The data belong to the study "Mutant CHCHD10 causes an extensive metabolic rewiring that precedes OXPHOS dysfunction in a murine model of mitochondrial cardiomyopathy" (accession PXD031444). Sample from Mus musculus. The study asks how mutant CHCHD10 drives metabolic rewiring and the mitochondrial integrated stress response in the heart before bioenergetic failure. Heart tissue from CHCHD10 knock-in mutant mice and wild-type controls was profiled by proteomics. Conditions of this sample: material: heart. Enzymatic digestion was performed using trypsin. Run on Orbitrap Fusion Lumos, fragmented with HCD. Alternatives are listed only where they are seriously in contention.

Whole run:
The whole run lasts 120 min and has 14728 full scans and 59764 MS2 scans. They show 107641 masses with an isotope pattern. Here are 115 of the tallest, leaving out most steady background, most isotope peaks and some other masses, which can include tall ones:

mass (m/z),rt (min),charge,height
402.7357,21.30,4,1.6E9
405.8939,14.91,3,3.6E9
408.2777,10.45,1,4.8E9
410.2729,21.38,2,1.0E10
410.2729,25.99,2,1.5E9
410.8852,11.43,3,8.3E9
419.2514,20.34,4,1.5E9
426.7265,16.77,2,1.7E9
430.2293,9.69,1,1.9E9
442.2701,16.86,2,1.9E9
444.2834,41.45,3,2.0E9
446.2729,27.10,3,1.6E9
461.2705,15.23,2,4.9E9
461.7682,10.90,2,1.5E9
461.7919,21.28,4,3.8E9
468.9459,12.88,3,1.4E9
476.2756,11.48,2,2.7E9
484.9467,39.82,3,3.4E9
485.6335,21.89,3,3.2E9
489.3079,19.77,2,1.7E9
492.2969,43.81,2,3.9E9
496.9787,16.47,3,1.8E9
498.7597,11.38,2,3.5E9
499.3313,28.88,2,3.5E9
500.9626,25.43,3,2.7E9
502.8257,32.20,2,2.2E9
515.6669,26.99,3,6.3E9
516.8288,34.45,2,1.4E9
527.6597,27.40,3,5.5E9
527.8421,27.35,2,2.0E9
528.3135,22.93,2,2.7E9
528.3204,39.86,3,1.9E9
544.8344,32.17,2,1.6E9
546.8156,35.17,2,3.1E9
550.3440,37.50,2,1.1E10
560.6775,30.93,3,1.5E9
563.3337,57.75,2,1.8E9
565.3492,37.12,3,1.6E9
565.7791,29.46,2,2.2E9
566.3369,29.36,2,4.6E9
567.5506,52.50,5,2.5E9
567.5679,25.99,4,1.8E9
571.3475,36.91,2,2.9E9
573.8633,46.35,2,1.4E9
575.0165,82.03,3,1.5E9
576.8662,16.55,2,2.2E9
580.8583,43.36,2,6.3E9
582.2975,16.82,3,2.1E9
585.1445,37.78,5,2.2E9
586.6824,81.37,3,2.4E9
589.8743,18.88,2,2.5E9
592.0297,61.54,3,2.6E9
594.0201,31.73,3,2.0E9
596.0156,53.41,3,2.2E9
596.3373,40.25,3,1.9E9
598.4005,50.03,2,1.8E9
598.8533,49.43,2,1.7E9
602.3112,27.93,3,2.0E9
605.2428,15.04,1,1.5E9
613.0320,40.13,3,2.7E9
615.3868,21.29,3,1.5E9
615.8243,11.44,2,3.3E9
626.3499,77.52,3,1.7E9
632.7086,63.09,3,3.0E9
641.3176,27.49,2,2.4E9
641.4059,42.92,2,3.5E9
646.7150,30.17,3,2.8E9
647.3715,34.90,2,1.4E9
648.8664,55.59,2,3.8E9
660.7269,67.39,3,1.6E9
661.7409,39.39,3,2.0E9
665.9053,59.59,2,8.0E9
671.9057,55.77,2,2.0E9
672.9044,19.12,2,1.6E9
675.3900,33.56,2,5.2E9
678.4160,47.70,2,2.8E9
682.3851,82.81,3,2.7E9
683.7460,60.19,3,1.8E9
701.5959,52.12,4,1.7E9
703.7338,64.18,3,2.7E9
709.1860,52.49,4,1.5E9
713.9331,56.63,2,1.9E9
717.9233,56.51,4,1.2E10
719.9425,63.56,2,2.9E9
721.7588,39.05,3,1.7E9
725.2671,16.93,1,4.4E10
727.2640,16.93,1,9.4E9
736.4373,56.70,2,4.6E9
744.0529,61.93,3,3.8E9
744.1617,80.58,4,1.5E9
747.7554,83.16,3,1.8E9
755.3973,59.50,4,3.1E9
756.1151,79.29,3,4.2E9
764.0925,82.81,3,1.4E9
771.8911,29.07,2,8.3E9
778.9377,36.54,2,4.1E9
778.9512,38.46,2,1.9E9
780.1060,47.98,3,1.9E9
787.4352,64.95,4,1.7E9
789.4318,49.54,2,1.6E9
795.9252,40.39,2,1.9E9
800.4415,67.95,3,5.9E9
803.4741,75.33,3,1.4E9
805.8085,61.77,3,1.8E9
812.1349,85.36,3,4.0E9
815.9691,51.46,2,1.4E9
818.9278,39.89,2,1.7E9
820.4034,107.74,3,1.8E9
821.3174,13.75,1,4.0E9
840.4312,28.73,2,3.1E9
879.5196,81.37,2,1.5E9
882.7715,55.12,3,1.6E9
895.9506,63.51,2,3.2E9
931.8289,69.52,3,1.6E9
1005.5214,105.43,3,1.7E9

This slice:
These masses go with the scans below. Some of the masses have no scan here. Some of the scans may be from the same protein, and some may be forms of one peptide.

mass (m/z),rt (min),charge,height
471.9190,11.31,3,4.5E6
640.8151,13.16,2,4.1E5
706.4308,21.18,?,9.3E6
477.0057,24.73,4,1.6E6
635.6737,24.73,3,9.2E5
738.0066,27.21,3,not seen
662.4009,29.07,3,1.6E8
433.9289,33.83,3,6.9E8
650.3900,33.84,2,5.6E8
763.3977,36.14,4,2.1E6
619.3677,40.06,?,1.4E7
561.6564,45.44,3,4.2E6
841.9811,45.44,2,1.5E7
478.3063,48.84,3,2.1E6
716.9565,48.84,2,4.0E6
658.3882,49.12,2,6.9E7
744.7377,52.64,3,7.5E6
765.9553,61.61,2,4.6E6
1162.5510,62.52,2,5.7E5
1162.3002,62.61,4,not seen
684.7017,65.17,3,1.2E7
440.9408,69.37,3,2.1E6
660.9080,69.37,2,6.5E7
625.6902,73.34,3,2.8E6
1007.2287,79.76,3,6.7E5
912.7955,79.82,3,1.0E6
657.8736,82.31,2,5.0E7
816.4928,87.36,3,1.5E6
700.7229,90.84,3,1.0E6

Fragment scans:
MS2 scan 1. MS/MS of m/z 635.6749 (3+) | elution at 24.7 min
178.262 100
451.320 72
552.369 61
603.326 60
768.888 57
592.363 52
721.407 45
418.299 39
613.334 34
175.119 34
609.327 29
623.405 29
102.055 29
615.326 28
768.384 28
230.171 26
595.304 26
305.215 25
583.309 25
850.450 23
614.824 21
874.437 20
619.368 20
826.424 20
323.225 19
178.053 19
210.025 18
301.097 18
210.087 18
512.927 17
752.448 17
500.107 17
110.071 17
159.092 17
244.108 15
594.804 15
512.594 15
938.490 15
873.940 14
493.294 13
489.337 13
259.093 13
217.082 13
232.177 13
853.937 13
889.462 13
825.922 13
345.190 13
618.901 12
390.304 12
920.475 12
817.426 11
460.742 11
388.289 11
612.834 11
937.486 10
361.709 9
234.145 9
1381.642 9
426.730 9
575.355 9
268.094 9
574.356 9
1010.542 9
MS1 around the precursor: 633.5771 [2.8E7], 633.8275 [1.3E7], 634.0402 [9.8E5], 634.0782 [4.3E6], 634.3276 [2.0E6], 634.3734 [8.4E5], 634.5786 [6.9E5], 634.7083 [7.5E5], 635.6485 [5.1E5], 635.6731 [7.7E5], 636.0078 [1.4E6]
Candidate peptides:
1. (+304.21)-STVEESSEEATK(+304.21) (90%)
Source protein: Cardiomyopathy-associated protein 5 (Cmya5, Q70KF4)
Labelled peaks:
102.06,E immonium
305.22,intact tag
451.32,y1
493.29,b2
552.37,y2
574.36,b3-H2O
592.36,b3
623.41,y3
721.41,b4
752.45,y4
850.45,b5
937.49,b6

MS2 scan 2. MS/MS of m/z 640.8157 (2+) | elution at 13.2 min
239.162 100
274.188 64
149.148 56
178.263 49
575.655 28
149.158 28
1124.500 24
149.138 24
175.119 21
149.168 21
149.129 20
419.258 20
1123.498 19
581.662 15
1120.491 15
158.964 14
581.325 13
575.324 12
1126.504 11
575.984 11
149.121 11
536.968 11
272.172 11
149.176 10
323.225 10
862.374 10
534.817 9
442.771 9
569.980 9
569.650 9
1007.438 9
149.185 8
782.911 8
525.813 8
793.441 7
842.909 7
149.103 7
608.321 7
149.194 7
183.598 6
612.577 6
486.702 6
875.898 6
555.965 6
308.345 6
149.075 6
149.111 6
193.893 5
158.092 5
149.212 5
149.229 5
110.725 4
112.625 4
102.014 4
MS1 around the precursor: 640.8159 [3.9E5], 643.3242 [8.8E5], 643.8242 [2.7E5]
Candidate peptides:
1. (+304.21)-NPSC(+57.02)EDVR (90%)
Source protein: 7SK snRNA methylphosphate capping enzyme (Mepce, Q8K3A9)
Labelled peaks:
158.09,y1-NH3
175.12,y1
274.19,y2
419.26,b1
862.37,y7
1007.44,b6

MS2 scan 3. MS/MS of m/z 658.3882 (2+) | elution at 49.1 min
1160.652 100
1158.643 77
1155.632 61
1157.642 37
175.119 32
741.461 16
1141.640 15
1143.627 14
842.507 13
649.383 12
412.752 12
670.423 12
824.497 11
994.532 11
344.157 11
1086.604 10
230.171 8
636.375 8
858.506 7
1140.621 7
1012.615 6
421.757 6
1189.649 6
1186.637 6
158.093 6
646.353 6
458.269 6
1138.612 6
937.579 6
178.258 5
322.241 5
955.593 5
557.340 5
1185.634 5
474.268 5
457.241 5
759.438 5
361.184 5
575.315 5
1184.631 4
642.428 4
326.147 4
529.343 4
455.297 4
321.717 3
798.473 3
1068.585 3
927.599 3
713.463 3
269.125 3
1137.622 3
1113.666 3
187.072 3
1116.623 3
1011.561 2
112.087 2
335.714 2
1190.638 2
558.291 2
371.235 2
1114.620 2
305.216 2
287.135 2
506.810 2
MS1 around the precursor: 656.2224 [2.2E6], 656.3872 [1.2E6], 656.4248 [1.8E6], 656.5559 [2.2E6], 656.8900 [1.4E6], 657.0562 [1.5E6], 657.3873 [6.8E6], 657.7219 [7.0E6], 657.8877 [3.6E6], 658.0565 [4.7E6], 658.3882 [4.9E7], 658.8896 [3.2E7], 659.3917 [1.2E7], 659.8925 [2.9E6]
Candidate peptides:
1. (+304.21)-H(+15.99)VLATLGER (90%)
Source protein: Myosin light chain 3 (Myl3, P09542)
Labelled peaks:
112.09,R-NH3 immonium
158.09,y1-NH3
175.12,y1
287.14,y2-NH3
305.22,intact tag
344.16,y3-NH3
361.18,y3
371.24,b4^2
412.75,b5-H2O^2
421.76,b5^2
457.24,y4-NH3
458.27,b1
474.27,y4
506.81,b7^2
529.34,a2
557.34,b2
558.29,y5-NH3
575.32,y5
642.43,a3
646.35,y6
649.38,parent-H2O^2
670.42,b3
713.46,a4
741.46,b4
759.44,y7
824.50,b5-H2O
842.51,b5
858.51,y8
927.60,a6
937.58,b6-H2O
955.59,b6
1012.62,b7

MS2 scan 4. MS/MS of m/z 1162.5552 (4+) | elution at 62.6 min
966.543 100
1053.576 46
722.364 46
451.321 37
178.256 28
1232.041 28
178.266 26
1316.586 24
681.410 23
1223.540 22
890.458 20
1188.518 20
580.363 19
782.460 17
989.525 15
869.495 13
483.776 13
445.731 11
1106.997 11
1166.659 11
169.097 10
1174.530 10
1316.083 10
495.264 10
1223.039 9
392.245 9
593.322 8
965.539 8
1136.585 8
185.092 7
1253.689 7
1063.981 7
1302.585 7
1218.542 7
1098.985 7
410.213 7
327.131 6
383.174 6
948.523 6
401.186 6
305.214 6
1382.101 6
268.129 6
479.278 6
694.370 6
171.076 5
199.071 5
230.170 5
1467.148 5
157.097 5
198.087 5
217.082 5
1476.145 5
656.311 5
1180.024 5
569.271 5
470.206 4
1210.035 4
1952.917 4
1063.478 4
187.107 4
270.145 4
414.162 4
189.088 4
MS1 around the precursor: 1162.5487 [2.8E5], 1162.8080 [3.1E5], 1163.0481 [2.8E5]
Candidate peptides:
1. (+304.21)-SSNEPAVFSEDDEERESYSPAMTSVSEQSLSPSTTEK(+304.21) isolated at M+1 (98%)
Source protein: Cardiomyopathy-associated protein 5 (Cmya5, Q70KF4)
Labelled peaks:
157.10,int SP-CO
169.10,int PA
171.08,int TS-H2O
185.09,int SP
187.11,int SV
189.09,int TS
199.07,int SE-H2O
217.08,int SE
305.21,intact tag
392.25,b1
401.19,int PAMT
451.32,y1
479.28,b2
483.78,y6^2
580.36,y2
593.32,b3
681.41,y3
694.37,a4
722.36,b4
782.46,y4
869.50,y5
890.46,b6
966.54,y6
989.53,b7
1053.58,y7
1063.48,b16^2
1063.98,b16^2 iso1
1107.00,b17^2
1136.59,b8
1166.66,y8
1188.52,b18^2
1223.04,b19-H2O^2
1223.54,b19-H2O^2 iso1
1232.04,b19^2
1253.69,y9
1316.08,b21^2
1316.59,b21^2 iso1

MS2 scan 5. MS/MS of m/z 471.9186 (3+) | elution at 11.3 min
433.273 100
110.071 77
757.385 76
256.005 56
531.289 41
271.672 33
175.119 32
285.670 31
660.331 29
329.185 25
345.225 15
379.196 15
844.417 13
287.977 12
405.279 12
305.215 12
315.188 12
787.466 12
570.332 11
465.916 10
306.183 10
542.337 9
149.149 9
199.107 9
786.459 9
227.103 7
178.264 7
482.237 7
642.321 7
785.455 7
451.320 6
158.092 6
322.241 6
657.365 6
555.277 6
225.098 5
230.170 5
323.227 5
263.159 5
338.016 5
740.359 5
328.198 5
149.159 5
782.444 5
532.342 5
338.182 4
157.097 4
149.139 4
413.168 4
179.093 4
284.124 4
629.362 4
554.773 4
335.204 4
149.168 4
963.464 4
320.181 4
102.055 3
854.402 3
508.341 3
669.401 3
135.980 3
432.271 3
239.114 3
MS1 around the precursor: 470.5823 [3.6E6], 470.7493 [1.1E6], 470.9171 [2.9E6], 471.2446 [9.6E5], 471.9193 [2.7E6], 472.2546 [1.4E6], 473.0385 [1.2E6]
Candidate peptides:
1. (+304.21)-QHSPEGEGLR (99%)
Source protein: Cardiomyopathy-associated protein 5 (Cmya5, Q70KF4)
Labelled peaks:
102.06,E immonium
110.07,H immonium
158.09,y1-NH3
175.12,y1
199.11,int PE-CO
225.10,int HS
227.10,int PE
284.12,int PEG
285.67,b2^2
305.22,intact tag
320.18,b3-H2O^2
328.20,y3-NH3
329.19,b3^2
345.23,y3
379.20,y7^2
405.28,a1
413.17,int PEGE
433.27,b1
465.92,parent-H2O^3
482.24,y9-H2O^2
531.29,y5
542.34,a2
554.77,b8-H2O^2
570.33,b2
642.32,y6-H2O
657.37,b3
660.33,y6
740.36,y7-NH3
757.39,y7
844.42,y8
963.46,y9-H2O

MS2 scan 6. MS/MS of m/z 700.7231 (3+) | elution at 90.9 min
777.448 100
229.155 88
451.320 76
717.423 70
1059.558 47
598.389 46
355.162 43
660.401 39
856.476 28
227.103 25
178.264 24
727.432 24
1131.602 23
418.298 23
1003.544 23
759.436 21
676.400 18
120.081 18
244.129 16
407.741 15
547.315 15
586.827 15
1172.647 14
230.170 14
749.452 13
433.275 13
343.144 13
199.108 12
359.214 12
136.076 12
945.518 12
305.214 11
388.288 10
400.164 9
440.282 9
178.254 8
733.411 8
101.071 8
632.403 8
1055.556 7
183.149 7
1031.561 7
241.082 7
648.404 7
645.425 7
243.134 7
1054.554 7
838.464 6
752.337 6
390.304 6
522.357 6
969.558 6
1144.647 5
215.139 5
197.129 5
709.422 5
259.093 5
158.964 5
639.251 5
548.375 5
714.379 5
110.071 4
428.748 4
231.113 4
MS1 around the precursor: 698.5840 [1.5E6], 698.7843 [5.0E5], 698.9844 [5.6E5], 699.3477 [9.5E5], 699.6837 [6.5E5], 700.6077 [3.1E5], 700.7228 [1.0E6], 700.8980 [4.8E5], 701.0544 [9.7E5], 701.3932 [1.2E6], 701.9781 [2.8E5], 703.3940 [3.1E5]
Candidate peptides:
1. (+304.21)-IE(-18.01)FTPEQIEEFK(+304.21) (85%)
Source protein: Myosin light chain 3 (Myl3, P09542)
Labelled peaks:
101.07,Q immonium
120.08,F immonium
305.21,intact tag
355.16,int PEQ
390.30,a1
418.30,b1
451.32,y1
598.39,y2
648.40,a3
676.40,b3
709.42,y3-H2O
727.43,y3
749.45,a4
759.44,b4-H2O
777.45,b4
838.46,y4-H2O
856.48,y4
969.56,y5
1003.54,b6
1131.60,b7

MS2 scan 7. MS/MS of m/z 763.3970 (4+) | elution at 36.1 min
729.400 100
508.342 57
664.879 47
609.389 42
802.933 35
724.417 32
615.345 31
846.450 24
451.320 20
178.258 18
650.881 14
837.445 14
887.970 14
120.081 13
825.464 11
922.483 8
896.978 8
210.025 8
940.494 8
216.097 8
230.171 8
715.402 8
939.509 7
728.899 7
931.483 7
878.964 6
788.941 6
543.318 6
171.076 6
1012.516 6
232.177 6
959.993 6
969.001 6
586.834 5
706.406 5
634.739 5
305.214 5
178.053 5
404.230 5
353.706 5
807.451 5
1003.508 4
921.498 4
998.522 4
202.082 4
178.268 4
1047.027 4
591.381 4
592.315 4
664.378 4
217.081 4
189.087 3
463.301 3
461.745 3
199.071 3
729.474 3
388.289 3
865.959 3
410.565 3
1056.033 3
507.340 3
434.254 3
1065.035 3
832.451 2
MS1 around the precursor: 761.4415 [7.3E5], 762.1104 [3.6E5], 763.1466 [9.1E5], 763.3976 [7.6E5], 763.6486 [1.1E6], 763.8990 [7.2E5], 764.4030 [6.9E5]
Candidate peptides:
1. (+304.21)-TK(+304.21)SC(+57.02)SGVEFSTSGSSNTDTGK(+304.21) isolated at M+1 (98%)
Source protein: Non-selective voltage-gated ion channel VDAC2 (Vdac2, Q60930)
Labelled peaks:
120.08,F immonium
171.08,int ST-H2O
189.09,int ST
199.07,int TD-H2O
202.08,int SN
216.10,int NT
217.08,int TD
305.21,intact tag
353.71,y4-H2O^2
404.23,y5-H2O^2
451.32,y1
461.75,y6-NH3^2
463.30,b3^2
508.34,y2
543.32,b4^2
586.83,b5^2
591.38,y3-H2O
609.39,y3
615.35,b6^2
664.88,b7^2
706.41,y4-H2O
724.42,y4
729.40,b8^2
802.93,b9^2
807.45,y5-H2O
825.46,y5
837.45,b10-H2O^2
846.45,b10^2
887.97,b11-H2O^2
896.98,b11^2
921.50,y6-H2O
922.48,y6-NH3
931.48,b12-H2O^2
939.51,y6
940.49,b12^2
959.99,b13-H2O^2
969.00,b13^2
1003.51,b14-H2O^2
1012.52,b14^2
1047.03,b15-H2O^2
1056.03,b15^2

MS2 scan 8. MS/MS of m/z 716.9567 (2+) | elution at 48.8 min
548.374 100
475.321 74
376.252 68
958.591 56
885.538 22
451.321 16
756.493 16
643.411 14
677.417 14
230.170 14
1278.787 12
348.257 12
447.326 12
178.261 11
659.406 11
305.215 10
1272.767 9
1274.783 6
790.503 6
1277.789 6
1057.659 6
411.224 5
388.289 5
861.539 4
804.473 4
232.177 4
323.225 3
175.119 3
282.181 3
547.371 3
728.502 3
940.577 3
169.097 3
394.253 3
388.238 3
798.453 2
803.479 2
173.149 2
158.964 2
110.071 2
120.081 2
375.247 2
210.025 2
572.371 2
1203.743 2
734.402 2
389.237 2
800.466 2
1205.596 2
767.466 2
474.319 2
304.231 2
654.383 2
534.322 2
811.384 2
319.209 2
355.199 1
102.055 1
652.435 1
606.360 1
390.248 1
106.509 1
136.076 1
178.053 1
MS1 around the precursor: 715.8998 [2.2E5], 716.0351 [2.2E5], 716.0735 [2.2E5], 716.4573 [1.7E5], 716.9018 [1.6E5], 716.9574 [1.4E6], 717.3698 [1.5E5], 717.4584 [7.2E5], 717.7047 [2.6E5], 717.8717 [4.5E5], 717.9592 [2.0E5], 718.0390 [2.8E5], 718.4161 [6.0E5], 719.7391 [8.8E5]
Candidate peptides:
1. (+304.21)-AVPAIEPK(+304.21) (99%)
Source protein: Cardiomyopathy-associated protein 5 (Cmya5, Q70KF4)
Labelled peaks:
102.06,E immonium
169.10,int PA
282.18,int PAI
305.22,intact tag
348.26,a1
376.25,b1
411.22,int PAIE
447.33,a2
451.32,y1
475.32,b2
548.37,y2
572.37,b3
643.41,b4
659.41,y3-H2O
677.42,y3
728.50,a5
756.49,b5
790.50,y4
861.54,y5
885.54,b6
940.58,y6-H2O
958.59,y6
1057.66,y7

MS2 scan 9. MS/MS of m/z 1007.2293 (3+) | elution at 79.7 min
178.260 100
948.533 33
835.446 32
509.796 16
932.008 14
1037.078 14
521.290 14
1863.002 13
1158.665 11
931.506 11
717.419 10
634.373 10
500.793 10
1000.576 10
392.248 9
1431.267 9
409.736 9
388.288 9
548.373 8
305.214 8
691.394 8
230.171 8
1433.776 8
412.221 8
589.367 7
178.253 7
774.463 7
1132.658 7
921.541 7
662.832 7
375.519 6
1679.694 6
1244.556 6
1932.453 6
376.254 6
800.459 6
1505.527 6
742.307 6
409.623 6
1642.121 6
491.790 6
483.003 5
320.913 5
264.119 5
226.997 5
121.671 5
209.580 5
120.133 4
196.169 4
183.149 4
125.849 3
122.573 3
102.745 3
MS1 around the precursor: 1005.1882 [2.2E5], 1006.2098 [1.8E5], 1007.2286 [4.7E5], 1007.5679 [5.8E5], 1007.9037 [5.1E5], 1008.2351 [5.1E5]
Candidate peptides:
1. (+304.21)-SELGSGLPLPSMSTSEVLRPEPK(+304.21) (90%)
Source protein: a variant or close relative of Cardiomyopathy-associated protein 5 (Cmya5, Q70KF4)
Labelled peaks:
305.21,intact tag
392.25,b1
521.29,b2
548.37,y2
634.37,b3
691.39,b4
774.46,y4
835.45,b6
931.51,y14^2
932.01,y14^2 iso1
948.53,b7
1158.67,b9

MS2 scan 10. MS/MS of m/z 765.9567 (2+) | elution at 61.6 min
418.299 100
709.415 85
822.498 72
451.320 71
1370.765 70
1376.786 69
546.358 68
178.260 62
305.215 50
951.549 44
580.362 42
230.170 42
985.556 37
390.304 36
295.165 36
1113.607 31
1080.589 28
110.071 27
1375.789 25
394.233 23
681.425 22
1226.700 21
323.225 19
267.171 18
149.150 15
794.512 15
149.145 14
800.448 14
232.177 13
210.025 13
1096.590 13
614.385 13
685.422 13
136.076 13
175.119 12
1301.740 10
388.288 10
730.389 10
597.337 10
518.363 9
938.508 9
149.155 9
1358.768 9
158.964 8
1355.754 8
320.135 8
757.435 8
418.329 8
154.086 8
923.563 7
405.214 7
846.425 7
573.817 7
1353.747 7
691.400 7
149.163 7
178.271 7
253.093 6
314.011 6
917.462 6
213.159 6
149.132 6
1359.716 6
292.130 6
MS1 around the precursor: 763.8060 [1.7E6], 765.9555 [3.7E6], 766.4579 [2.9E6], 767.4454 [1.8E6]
Candidate peptides:
1. (+304.21)-LQYLEEK(+304.21) (99%)
Source protein: Cardiomyopathy-associated protein 5 (Cmya5, Q70KF4)
Labelled peaks:
136.08,Y immonium
292.13,int QY
305.22,intact tag
390.30,a1
405.21,int QYL
418.30,b1
451.32,y1
518.36,a2
546.36,b2
580.36,y2
681.43,a3
691.40,b3-H2O
709.42,b3
757.44,parent-NH3^2
794.51,a4
822.50,b4
951.55,b5
985.56,y5
1080.59,b6
1096.59,y6-NH3
1113.61,y6

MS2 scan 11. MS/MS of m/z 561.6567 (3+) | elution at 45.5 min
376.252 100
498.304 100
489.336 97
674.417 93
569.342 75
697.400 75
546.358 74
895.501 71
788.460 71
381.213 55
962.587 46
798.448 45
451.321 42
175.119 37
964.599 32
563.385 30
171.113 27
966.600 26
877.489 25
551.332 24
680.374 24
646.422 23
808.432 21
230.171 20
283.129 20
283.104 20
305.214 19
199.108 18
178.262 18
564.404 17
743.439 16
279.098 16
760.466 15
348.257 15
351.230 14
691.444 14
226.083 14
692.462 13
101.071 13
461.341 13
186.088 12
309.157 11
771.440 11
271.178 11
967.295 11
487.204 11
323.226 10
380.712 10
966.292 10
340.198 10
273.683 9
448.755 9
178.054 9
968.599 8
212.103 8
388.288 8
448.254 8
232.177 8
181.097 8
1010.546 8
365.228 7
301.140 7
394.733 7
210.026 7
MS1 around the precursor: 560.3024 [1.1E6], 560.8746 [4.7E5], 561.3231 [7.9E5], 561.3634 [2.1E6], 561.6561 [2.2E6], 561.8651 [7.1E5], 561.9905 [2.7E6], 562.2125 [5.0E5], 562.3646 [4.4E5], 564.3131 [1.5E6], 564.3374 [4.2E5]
Candidate peptides:
1. (+304.21)-ALGQNPTQAE(-18.01)VLR (85%)
Source protein: Myosin light chain 3 (Myl3, P09542)
Labelled peaks:
101.07,Q immonium
171.11,int LG
175.12,y1
181.10,int PT-H2O
186.09,int GQ
199.11,int PT
212.10,int NP
271.18,y2-NH3
305.21,intact tag
340.20,y6-H2O^2
348.26,a1
376.25,b1
448.25,y8^2
461.34,a2
489.34,b2
498.30,y4
546.36,b3
551.33,y5-H2O
569.34,y5
646.42,a4
674.42,b4
680.37,y6-NH3
697.40,y6
760.47,a5
771.44,b5-NH3
788.46,b5
798.45,y7
877.49,y8-H2O
895.50,y8

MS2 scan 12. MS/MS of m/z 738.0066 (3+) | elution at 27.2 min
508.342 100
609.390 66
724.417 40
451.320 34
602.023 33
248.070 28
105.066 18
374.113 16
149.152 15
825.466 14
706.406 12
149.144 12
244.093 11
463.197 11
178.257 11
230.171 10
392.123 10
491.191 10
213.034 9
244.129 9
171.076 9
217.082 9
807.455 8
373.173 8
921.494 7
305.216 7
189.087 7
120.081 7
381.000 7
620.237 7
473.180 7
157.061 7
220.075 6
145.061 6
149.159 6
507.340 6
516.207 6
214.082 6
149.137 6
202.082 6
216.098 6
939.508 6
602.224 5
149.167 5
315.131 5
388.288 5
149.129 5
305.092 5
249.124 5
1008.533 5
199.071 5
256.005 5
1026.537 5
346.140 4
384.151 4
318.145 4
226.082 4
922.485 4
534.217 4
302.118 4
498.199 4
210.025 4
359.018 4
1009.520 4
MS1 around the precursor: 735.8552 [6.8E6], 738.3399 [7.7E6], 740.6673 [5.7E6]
Candidate peptides:
1. SC(+57.02)SGVEFSTSGSSNTDTGK(+304.21) (99%)
Source protein: Non-selective voltage-gated ion channel VDAC2 (Vdac2, Q60930)
Labelled peaks:
120.08,F immonium
145.06,int SG
171.08,int ST-H2O
189.09,int ST
199.07,int TD-H2O
202.08,int SN
216.10,int NT
217.08,int TD
220.08,a2
244.13,int SGV
248.07,b2
305.09,int C(+57.02)SG
305.22,intact tag
373.17,int SGVE
374.11,b4-H2O
392.12,b4
451.32,y1
463.20,a5
473.18,b5-H2O
491.19,b5
508.34,y2
602.22,b6-H2O
609.39,y3
620.24,b6
706.41,y4-H2O
724.42,y4
807.46,y5-H2O
825.47,y5
921.49,y6-H2O
922.49,y6-NH3
939.51,y6
1008.53,y7-H2O
1009.52,y7-NH3
1026.54,y7

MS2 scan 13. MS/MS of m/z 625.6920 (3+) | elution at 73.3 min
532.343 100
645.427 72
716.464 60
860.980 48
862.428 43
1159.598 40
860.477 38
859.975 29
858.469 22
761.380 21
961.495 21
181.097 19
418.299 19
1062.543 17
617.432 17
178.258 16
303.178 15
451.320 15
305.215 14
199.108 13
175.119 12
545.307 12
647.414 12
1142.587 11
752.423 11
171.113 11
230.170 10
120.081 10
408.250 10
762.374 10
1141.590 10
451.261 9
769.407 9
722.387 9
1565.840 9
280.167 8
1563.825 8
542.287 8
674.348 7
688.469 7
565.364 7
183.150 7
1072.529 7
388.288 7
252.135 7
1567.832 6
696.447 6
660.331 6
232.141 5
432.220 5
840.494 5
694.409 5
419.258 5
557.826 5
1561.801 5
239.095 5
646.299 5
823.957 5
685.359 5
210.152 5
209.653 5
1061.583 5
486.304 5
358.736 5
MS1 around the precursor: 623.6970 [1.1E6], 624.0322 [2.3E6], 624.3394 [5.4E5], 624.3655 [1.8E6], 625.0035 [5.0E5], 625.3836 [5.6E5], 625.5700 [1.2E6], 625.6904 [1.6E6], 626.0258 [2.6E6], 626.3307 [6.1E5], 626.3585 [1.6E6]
Candidate peptides:
1. (+304.21)-LNLAPTVTSELEQR (99%)
Source protein: Cardiomyopathy-associated protein 5 (Cmya5, Q70KF4)
Labelled peaks:
171.11,int PT-CO
175.12,y1
181.10,int PT-H2O
199.11,int PT
303.18,y2
305.22,intact tag
418.30,b1
432.22,y3
532.34,b2
545.31,y4
617.43,a3
645.43,b3
674.35,y5
688.47,a4
716.46,b4
761.38,y6
862.43,y7
961.50,y8
1062.54,y9
1141.59,y10-H2O
1142.59,y10-H2O iso1
1159.60,y10

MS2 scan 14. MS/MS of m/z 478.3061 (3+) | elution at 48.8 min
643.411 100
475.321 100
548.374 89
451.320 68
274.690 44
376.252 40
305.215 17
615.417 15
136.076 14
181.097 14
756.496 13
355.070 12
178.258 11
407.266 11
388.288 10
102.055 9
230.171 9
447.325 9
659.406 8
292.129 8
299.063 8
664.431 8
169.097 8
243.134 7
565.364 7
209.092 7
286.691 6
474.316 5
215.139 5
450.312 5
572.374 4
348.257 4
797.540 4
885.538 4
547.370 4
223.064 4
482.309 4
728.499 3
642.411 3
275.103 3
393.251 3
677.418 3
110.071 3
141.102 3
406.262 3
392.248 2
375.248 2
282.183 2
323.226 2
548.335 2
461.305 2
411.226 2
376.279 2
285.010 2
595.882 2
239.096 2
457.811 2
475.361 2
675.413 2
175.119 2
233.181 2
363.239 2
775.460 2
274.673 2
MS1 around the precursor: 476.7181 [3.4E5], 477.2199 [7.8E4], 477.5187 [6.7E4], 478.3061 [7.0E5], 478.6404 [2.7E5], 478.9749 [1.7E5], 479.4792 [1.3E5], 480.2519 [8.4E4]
The same neutral mass as scan 8, at another charge and at about the same time. Recurring here: that scan's b2, b3, b4, b5, b6, y1, y2 and y3.
Candidate peptides:
1. (+304.21)-AVPAIEPK(+304.21) (99%)
Source protein: Cardiomyopathy-associated protein 5 (Cmya5, Q70KF4)
Labelled peaks:
102.06,E immonium
141.10,int PA-CO
169.10,int PA
215.14,int IE-CO
243.13,int IE
274.69,y2^2
282.18,int PAI
305.22,intact tag
348.26,a1
376.25,b1
411.23,int PAIE
447.33,a2
451.32,y1
475.32,b2
548.37,y2
572.37,b3
615.42,a4
643.41,b4
659.41,y3-H2O
677.42,y3
728.50,a5
756.50,b5
885.54,b6

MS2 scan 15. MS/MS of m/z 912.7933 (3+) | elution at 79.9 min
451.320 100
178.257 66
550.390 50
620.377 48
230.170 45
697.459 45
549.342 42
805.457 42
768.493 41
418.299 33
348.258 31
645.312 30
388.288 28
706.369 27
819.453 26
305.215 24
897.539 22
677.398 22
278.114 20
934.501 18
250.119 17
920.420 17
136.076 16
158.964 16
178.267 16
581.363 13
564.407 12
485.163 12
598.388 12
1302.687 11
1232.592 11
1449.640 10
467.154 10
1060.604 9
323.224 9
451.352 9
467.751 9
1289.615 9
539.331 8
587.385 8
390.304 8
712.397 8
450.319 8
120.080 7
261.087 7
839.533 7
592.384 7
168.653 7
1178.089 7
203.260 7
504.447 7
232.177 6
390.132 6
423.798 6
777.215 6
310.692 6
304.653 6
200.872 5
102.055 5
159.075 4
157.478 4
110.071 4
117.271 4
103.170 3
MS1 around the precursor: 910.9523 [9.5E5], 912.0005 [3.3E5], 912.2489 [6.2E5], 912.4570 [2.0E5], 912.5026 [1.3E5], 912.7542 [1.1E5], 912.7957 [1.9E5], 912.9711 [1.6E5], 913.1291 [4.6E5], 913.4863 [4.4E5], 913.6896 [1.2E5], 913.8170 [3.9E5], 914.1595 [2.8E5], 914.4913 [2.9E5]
Candidate peptides:
1. (+304.21)-LMAGQED(-18.01)SNGC(+57.02)INYEAFVK(+304.21) (55%)
2. (+304.21)-LMAGQEDS(-18.01)NGC(+57.02)INYEAFVK(+304.21) (35%)
Source protein: Myosin light chain 3 (Myl3, P09542)
Labelled peaks for the first candidate:
102.06,E immonium
120.08,F immonium
136.08,Y immonium
250.12,int NY-CO
278.11,int NY
305.22,intact tag
390.30,a1
418.30,b1
451.32,y1
549.34,b2
550.39,y2
592.38,a3
620.38,b3
677.40,b4
697.46,y3
768.49,y4
805.46,b5
897.54,y5
934.50,b6
1060.60,y6
1232.59,b9
1289.62,b10
1449.64,b11

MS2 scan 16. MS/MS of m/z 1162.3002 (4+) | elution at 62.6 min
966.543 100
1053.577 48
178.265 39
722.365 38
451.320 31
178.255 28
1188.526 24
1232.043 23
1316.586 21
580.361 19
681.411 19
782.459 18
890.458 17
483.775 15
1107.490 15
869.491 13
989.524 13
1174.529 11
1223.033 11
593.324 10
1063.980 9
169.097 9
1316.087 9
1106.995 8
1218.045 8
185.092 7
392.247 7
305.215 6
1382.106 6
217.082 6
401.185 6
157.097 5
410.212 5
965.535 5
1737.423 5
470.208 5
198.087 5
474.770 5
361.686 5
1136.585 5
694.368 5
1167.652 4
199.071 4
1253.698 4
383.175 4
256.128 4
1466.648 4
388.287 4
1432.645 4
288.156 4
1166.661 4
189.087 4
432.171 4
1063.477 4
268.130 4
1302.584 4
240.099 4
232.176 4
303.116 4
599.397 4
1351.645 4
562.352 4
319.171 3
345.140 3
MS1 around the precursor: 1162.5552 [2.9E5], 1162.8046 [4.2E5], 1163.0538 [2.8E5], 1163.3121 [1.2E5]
Candidate peptides:
1. (+304.21)-SSNEPAVFSEDDEERESYSPAMTSVSEQSLSPSTTEK(+304.21) (99%)
Source protein: Cardiomyopathy-associated protein 5 (Cmya5, Q70KF4)
Labelled peaks:
157.10,int SP-CO
169.10,int PA
185.09,int SP
189.09,int TS
199.07,int SE-H2O
217.08,int SE
256.13,int SPA
288.16,int TSV
305.22,intact tag
345.14,int SEQ
392.25,b1
401.19,int PAMT
432.17,int SEQS
451.32,y1
474.77,y6-H2O^2
483.78,y6^2
562.35,y2-H2O
580.36,y2
593.32,b3
681.41,y3
694.37,a4
722.37,b4
782.46,y4
869.49,y5
890.46,b6
966.54,y6
989.52,b7
1053.58,y7
1063.48,b16^2
1063.98,b16^2 iso1
1107.00,b17^2
1107.49,b17^2 iso1
1136.59,b8
1166.66,y8
1188.53,b18^2
1223.03,b19-H2O^2
1232.04,b19^2
1253.70,y9
1316.09,b21^2
1316.59,b21^2 iso1
1466.65,b24-H2O^2

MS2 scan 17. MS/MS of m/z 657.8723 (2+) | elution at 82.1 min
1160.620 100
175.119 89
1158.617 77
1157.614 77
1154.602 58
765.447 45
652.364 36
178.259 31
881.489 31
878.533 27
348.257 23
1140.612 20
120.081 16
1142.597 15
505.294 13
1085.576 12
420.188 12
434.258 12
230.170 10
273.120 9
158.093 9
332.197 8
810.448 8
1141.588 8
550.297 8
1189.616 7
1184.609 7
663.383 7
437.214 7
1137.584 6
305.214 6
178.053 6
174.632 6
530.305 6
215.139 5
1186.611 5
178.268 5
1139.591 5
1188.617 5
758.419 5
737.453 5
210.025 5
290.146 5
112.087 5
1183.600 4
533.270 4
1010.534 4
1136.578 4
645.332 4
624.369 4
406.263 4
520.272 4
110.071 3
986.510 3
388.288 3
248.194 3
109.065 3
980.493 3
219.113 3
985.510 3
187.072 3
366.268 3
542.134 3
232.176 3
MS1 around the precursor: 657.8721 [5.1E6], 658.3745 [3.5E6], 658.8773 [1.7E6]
Candidate peptides:
1. (+304.21)-EAFLLFDR (99%)
Source protein: Myosin light chain 3 (Myl3, P09542) (or a close relative)
Labelled peaks:
112.09,R-NH3 immonium
120.08,F immonium
158.09,y1-NH3
175.12,y1
219.11,int AF
273.12,y2-NH3
290.15,y2
305.21,intact tag
332.20,y5^2
406.26,a1
420.19,y3-NH3
434.26,b1
437.21,y3
505.29,b2
533.27,y4-NH3
550.30,y4
624.37,a3
652.36,b3
663.38,y5
737.45,a4
765.45,b4
810.45,y6
878.53,b5
881.49,y7

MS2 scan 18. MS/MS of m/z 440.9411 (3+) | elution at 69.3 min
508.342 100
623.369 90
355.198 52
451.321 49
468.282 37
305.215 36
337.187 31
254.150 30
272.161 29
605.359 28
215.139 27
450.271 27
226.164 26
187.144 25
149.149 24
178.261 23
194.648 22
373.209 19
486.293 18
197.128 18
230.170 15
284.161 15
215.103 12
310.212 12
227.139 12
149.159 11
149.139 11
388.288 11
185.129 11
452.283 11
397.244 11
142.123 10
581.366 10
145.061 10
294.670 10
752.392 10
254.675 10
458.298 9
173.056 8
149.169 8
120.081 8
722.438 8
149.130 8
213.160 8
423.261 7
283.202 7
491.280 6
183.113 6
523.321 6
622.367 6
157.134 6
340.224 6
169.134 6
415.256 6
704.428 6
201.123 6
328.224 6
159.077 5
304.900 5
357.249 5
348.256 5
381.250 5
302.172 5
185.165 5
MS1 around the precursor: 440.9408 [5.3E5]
Candidate peptides:
1. LTLSALVDGK(+304.21) (99%)
Source protein: Non-selective voltage-gated ion channel VDAC2 (Vdac2, Q60930)
Labelled peaks:
145.06,int DG-CO
157.13,int AL-CO
159.08,int SA
173.06,int DG
183.11,int LS-H2O
185.13,int AL
185.17,int LV-CO
187.14,a2
197.13,b2-H2O
201.12,int LS
213.16,int LV
215.10,int VD
215.14,b2
226.16,y1^2
254.15,int LSA-H2O
254.68,y2^2
272.16,int LSA
284.16,int TLS-H2O
302.17,int TLS
305.22,intact tag
310.21,b3-H2O
328.22,b3
373.21,int TLSA
397.24,b4-H2O
415.26,b4
451.32,y1
458.30,a5
468.28,b5-H2O
486.29,b5
508.34,y2
581.37,b6-H2O
605.36,y3-H2O
623.37,y3
704.43,y4-H2O
722.44,y4

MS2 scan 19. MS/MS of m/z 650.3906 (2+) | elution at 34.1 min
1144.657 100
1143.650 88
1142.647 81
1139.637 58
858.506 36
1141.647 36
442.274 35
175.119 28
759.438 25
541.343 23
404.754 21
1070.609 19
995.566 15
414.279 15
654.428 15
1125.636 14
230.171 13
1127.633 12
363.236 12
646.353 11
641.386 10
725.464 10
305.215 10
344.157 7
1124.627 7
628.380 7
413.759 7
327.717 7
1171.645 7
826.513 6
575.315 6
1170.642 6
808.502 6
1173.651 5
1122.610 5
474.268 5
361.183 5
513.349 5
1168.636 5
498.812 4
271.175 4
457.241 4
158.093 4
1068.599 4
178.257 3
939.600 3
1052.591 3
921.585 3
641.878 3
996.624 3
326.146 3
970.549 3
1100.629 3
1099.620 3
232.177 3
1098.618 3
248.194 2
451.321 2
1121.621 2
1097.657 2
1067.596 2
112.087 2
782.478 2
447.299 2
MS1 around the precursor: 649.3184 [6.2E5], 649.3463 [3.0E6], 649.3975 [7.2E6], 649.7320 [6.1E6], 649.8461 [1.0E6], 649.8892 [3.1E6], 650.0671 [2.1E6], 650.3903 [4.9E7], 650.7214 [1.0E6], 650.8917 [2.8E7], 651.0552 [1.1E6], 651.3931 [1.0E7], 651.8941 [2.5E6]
Compared with scan 3, this peptide measures about 16.00 Da lighter. Recurring here: that scan's y1, y3, y4, y5, y6, y7 and y8. Moved by the same mass, divided by the ion's charge: scan 3's b1 to 442.27, b2 to 541.34, b3 to 654.43, b4 to 725.46, b4^2 to 363.24.
Candidate peptides:
1. (+304.21)-HVLATLGER (99%)
Source protein: Myosin light chain 3 (Myl3, P09542)
Labelled peaks:
112.09,R-NH3 immonium
158.09,y1-NH3
175.12,y1
305.22,intact tag
344.16,y3-NH3
361.18,y3
363.24,b4^2
404.75,b5-H2O^2
413.76,b5^2
414.28,a1
442.27,b1
457.24,y4-NH3
474.27,y4
498.81,b7^2
513.35,a2
541.34,b2
575.32,y5
641.39,parent-H2O^2
641.88,parent-NH3^2
646.35,y6
654.43,b3
725.46,b4
759.44,y7
808.50,b5-H2O
826.51,b5
858.51,y8
921.59,b6-H2O
939.60,b6
996.62,b7

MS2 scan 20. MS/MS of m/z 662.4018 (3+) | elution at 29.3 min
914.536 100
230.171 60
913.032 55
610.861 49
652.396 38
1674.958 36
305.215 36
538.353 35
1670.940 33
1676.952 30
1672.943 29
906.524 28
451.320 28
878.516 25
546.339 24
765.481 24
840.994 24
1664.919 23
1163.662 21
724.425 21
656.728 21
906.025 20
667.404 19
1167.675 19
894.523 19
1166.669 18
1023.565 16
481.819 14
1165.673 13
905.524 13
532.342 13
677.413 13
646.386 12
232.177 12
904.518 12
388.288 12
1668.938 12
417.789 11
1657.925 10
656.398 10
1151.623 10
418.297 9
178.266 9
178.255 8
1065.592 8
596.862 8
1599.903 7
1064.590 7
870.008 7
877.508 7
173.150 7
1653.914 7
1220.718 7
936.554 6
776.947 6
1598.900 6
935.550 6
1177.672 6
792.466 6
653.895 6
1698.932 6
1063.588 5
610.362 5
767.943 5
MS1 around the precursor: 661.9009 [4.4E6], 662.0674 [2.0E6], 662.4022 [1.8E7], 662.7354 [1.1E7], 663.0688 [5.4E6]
Candidate peptides:
1. (+304.21)-PK(+304.21)QEELNSK(+304.21) (99%)
Source protein: Myosin light chain 3 (Myl3, P09542)
Labelled peaks:
305.22,intact tag
417.79,b2^2
451.32,y1
481.82,b3^2
538.35,y2
546.34,b4^2
610.86,b5^2
652.40,y3
656.40,parent-H2O^3
656.73,parent-NH3^3
667.40,b6^2
724.43,b7^2
765.48,y4
767.94,b8^2
792.47,y8^2
894.52,y5
1023.57,y6
1151.62,y7
1220.72,b5

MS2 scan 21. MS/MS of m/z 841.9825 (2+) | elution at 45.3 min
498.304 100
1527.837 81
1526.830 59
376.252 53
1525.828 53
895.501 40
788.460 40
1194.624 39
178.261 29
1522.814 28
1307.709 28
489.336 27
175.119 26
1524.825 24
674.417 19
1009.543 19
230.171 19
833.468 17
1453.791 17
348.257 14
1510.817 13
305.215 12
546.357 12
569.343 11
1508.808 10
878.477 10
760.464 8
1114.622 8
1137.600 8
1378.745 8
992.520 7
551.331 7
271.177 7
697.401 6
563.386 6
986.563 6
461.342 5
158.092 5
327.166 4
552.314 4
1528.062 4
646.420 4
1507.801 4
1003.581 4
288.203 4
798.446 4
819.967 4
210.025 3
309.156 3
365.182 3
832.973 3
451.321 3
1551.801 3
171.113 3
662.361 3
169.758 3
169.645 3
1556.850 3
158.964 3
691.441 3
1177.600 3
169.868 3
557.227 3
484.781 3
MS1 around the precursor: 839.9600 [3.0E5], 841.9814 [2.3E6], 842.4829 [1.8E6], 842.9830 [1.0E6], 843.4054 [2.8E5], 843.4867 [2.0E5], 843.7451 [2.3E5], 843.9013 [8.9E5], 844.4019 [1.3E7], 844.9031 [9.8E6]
Same neutral mass as scan 11, in a different charge state and at about the same time. Recurring here: scan 11's b4, b5, y1, y4, y5, y6, y7 and y8.
Candidate peptides:
1. (+304.21)-ALGQNPTQAE(-18.01)VLR (85%)
Source protein: Myosin light chain 3 (Myl3, P09542)
Labelled peaks:
158.09,y1-NH3
171.11,int LG
175.12,y1
271.18,y2-NH3
288.20,y2
305.22,intact tag
309.16,int PTQ-H2O
327.17,int PTQ
348.26,a1
376.25,b1
461.34,a2
489.34,b2
498.30,y4
546.36,b3
551.33,y5-H2O
552.31,y5-NH3
569.34,y5
646.42,a4
674.42,b4
697.40,y6
760.46,a5
788.46,b5
798.45,y7
832.97,parent-H2O^2
833.47,parent-NH3^2
878.48,y8-NH3
895.50,y8
986.56,b7
992.52,y9-NH3
1009.54,y9
1114.62,b8
1137.60,y10
1177.60,y11-NH3
1194.62,y11
1307.71,y12

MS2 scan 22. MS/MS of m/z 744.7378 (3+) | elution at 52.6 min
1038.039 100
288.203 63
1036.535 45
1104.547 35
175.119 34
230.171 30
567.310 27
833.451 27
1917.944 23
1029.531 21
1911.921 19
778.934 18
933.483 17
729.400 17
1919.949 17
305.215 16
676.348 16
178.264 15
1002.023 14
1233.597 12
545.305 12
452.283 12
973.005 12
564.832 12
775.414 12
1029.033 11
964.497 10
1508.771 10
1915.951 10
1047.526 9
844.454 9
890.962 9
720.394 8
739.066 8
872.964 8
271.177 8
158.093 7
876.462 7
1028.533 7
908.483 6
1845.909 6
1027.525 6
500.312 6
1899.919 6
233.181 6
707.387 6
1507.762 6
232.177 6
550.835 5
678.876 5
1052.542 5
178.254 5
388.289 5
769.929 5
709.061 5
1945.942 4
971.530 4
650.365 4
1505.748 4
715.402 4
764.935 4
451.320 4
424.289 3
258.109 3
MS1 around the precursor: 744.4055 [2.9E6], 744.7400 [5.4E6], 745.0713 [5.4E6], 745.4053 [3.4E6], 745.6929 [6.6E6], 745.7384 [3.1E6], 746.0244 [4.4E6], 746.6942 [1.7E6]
Candidate peptides:
1. (+304.21)-FDK(+304.21)EGNGTVMGAELR (80%)
2. (+304.21)-FDK(+304.21)EGNGTVMGAEIR (15%)
Source protein: Myosin light chain 3 (Myl3, P09542) (or a close relative)
Labelled peaks for the first candidate:
158.09,y1-NH3
175.12,y1
258.11,int GAE
271.18,y2-NH3
288.20,y2
305.22,intact tag
424.29,a1
452.28,b1
500.31,b3^2
545.31,y5
564.83,b4^2
567.31,b2
650.37,b6^2
676.35,y6
678.88,b7^2
720.39,b8-H2O^2
729.40,b8^2
739.07,parent-NH3^3
769.93,b9-H2O^2
775.41,y7
778.93,b9^2
833.45,y13^2
844.45,b10^2
872.96,b11^2
876.46,y8
890.96,y14^2
908.48,b12^2
933.48,y9
964.50,b13-NH3^2
973.01,b13^2
1047.53,y10
1104.55,y11
1233.60,y12

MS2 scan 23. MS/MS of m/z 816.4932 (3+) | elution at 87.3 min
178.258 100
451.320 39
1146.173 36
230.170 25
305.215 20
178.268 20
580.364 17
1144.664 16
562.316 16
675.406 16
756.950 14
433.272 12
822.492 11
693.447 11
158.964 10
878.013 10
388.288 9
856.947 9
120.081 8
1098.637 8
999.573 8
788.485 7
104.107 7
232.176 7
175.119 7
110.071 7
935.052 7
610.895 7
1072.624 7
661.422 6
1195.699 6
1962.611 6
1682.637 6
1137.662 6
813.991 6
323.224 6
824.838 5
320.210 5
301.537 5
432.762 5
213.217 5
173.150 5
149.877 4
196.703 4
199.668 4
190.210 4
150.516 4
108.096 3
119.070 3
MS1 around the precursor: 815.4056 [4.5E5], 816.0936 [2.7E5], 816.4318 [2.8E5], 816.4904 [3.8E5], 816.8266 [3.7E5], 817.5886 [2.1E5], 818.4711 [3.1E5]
Candidate peptides:
1. (+304.21)-QELIK(+304.21)EYLELEK(+304.21) (99%)
Source protein: Protein HEXIM1 (Hexim1, Q8R409)
Labelled peaks:
305.22,intact tag
433.27,b1
451.32,y1
562.32,b2
580.36,y2
610.90,b5^2
675.41,b3
693.45,y3
756.95,b7^2
788.49,b4
822.49,y4
878.01,b9^2
1098.64,y6

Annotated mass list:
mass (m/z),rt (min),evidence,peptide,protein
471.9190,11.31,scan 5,(+304.21)-QHSPEGEGLR,Cmya5
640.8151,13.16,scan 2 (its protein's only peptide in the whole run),(+304.21)-NPSC(+57.02)EDVR,Mepce (rests on one peptide)
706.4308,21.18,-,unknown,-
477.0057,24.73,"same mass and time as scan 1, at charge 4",(+304.21)-STVEESSEEATK(+304.21),Cmya5
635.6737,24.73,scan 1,(+304.21)-STVEESSEEATK(+304.21),Cmya5
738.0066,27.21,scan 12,SC(+57.02)SGVEFSTSGSSNTDTGK(+304.21),Vdac2
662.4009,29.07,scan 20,(+304.21)-PK(+304.21)QEELNSK(+304.21),Myl3
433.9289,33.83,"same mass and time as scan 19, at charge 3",(+304.21)-HVLATLGER,Myl3
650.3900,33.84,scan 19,(+304.21)-HVLATLGER,Myl3
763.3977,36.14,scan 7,(+304.21)-TK(+304.21)SC(+57.02)SGVEFSTSGSSNTDTGK(+304.21) isolated at M+1,Vdac2
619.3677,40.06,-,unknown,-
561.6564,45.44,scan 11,(+304.21)-ALGQNPTQAE(-18.01)VLR,Myl3
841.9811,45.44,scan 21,(+304.21)-ALGQNPTQAE(-18.01)VLR,Myl3
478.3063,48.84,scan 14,(+304.21)-AVPAIEPK(+304.21),Cmya5
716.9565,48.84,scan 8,(+304.21)-AVPAIEPK(+304.21),Cmya5
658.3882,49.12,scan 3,(+304.21)-H(+15.99)VLATLGER,Myl3
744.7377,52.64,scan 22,(+304.21)-FDK(+304.21)EGNGTVMGAELR (I or L uncertain),Myl3 (or a close relative)
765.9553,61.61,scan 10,(+304.21)-LQYLEEK(+304.21),Cmya5
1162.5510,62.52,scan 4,(+304.21)-SSNEPAVFSEDDEERESYSPAMTSVSEQSLSPSTTEK(+304.21) isolated at M+1,Cmya5
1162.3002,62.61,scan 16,(+304.21)-SSNEPAVFSEDDEERESYSPAMTSVSEQSLSPSTTEK(+304.21),Cmya5
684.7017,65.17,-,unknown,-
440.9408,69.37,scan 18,LTLSALVDGK(+304.21),Vdac2
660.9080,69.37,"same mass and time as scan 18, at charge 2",LTLSALVDGK(+304.21),Vdac2
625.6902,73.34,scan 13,(+304.21)-LNLAPTVTSELEQR,Cmya5
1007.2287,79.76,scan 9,(+304.21)-SELGSGLPLPSMSTSEVLRPEPK(+304.21),a variant or close relative of Cmya5
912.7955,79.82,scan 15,(+304.21)-LMAGQED(-18.01)SNGC(+57.02)INYEAFVK(+304.21) (site uncertain),Myl3
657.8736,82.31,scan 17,(+304.21)-EAFLLFDR,Myl3 (or a close relative)
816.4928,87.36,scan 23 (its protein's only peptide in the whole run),(+304.21)-QELIK(+304.21)EYLELEK(+304.21),Hexim1 (rests on one peptide)
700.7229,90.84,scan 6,(+304.21)-IE(-18.01)FTPEQIEEFK(+304.21),Myl3

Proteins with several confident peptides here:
- Scans 1, 4, 5, 8, 9, 10, 13, 14 and 16: 7 peptides of Cardiomyopathy-associated protein 5 (Cmya5, Q70KF4) or of its close relatives.
- Scans 3, 6, 11, 15, 17, 19, 20, 21 and 22: 7 peptides of Myosin light chain 3 (Myl3, P09542). These scans cover residues 53-72, 91-103, 108-116, 149-172 and 181-199 of its 204 residues. 2 of the peptides could also come from a close relative.
- Scans 7, 12 and 18: 3 peptides of Non-selective voltage-gated ion channel VDAC2 (Vdac2, Q60930). These scans cover residues 45-65 and 269-278 of its 295 residues.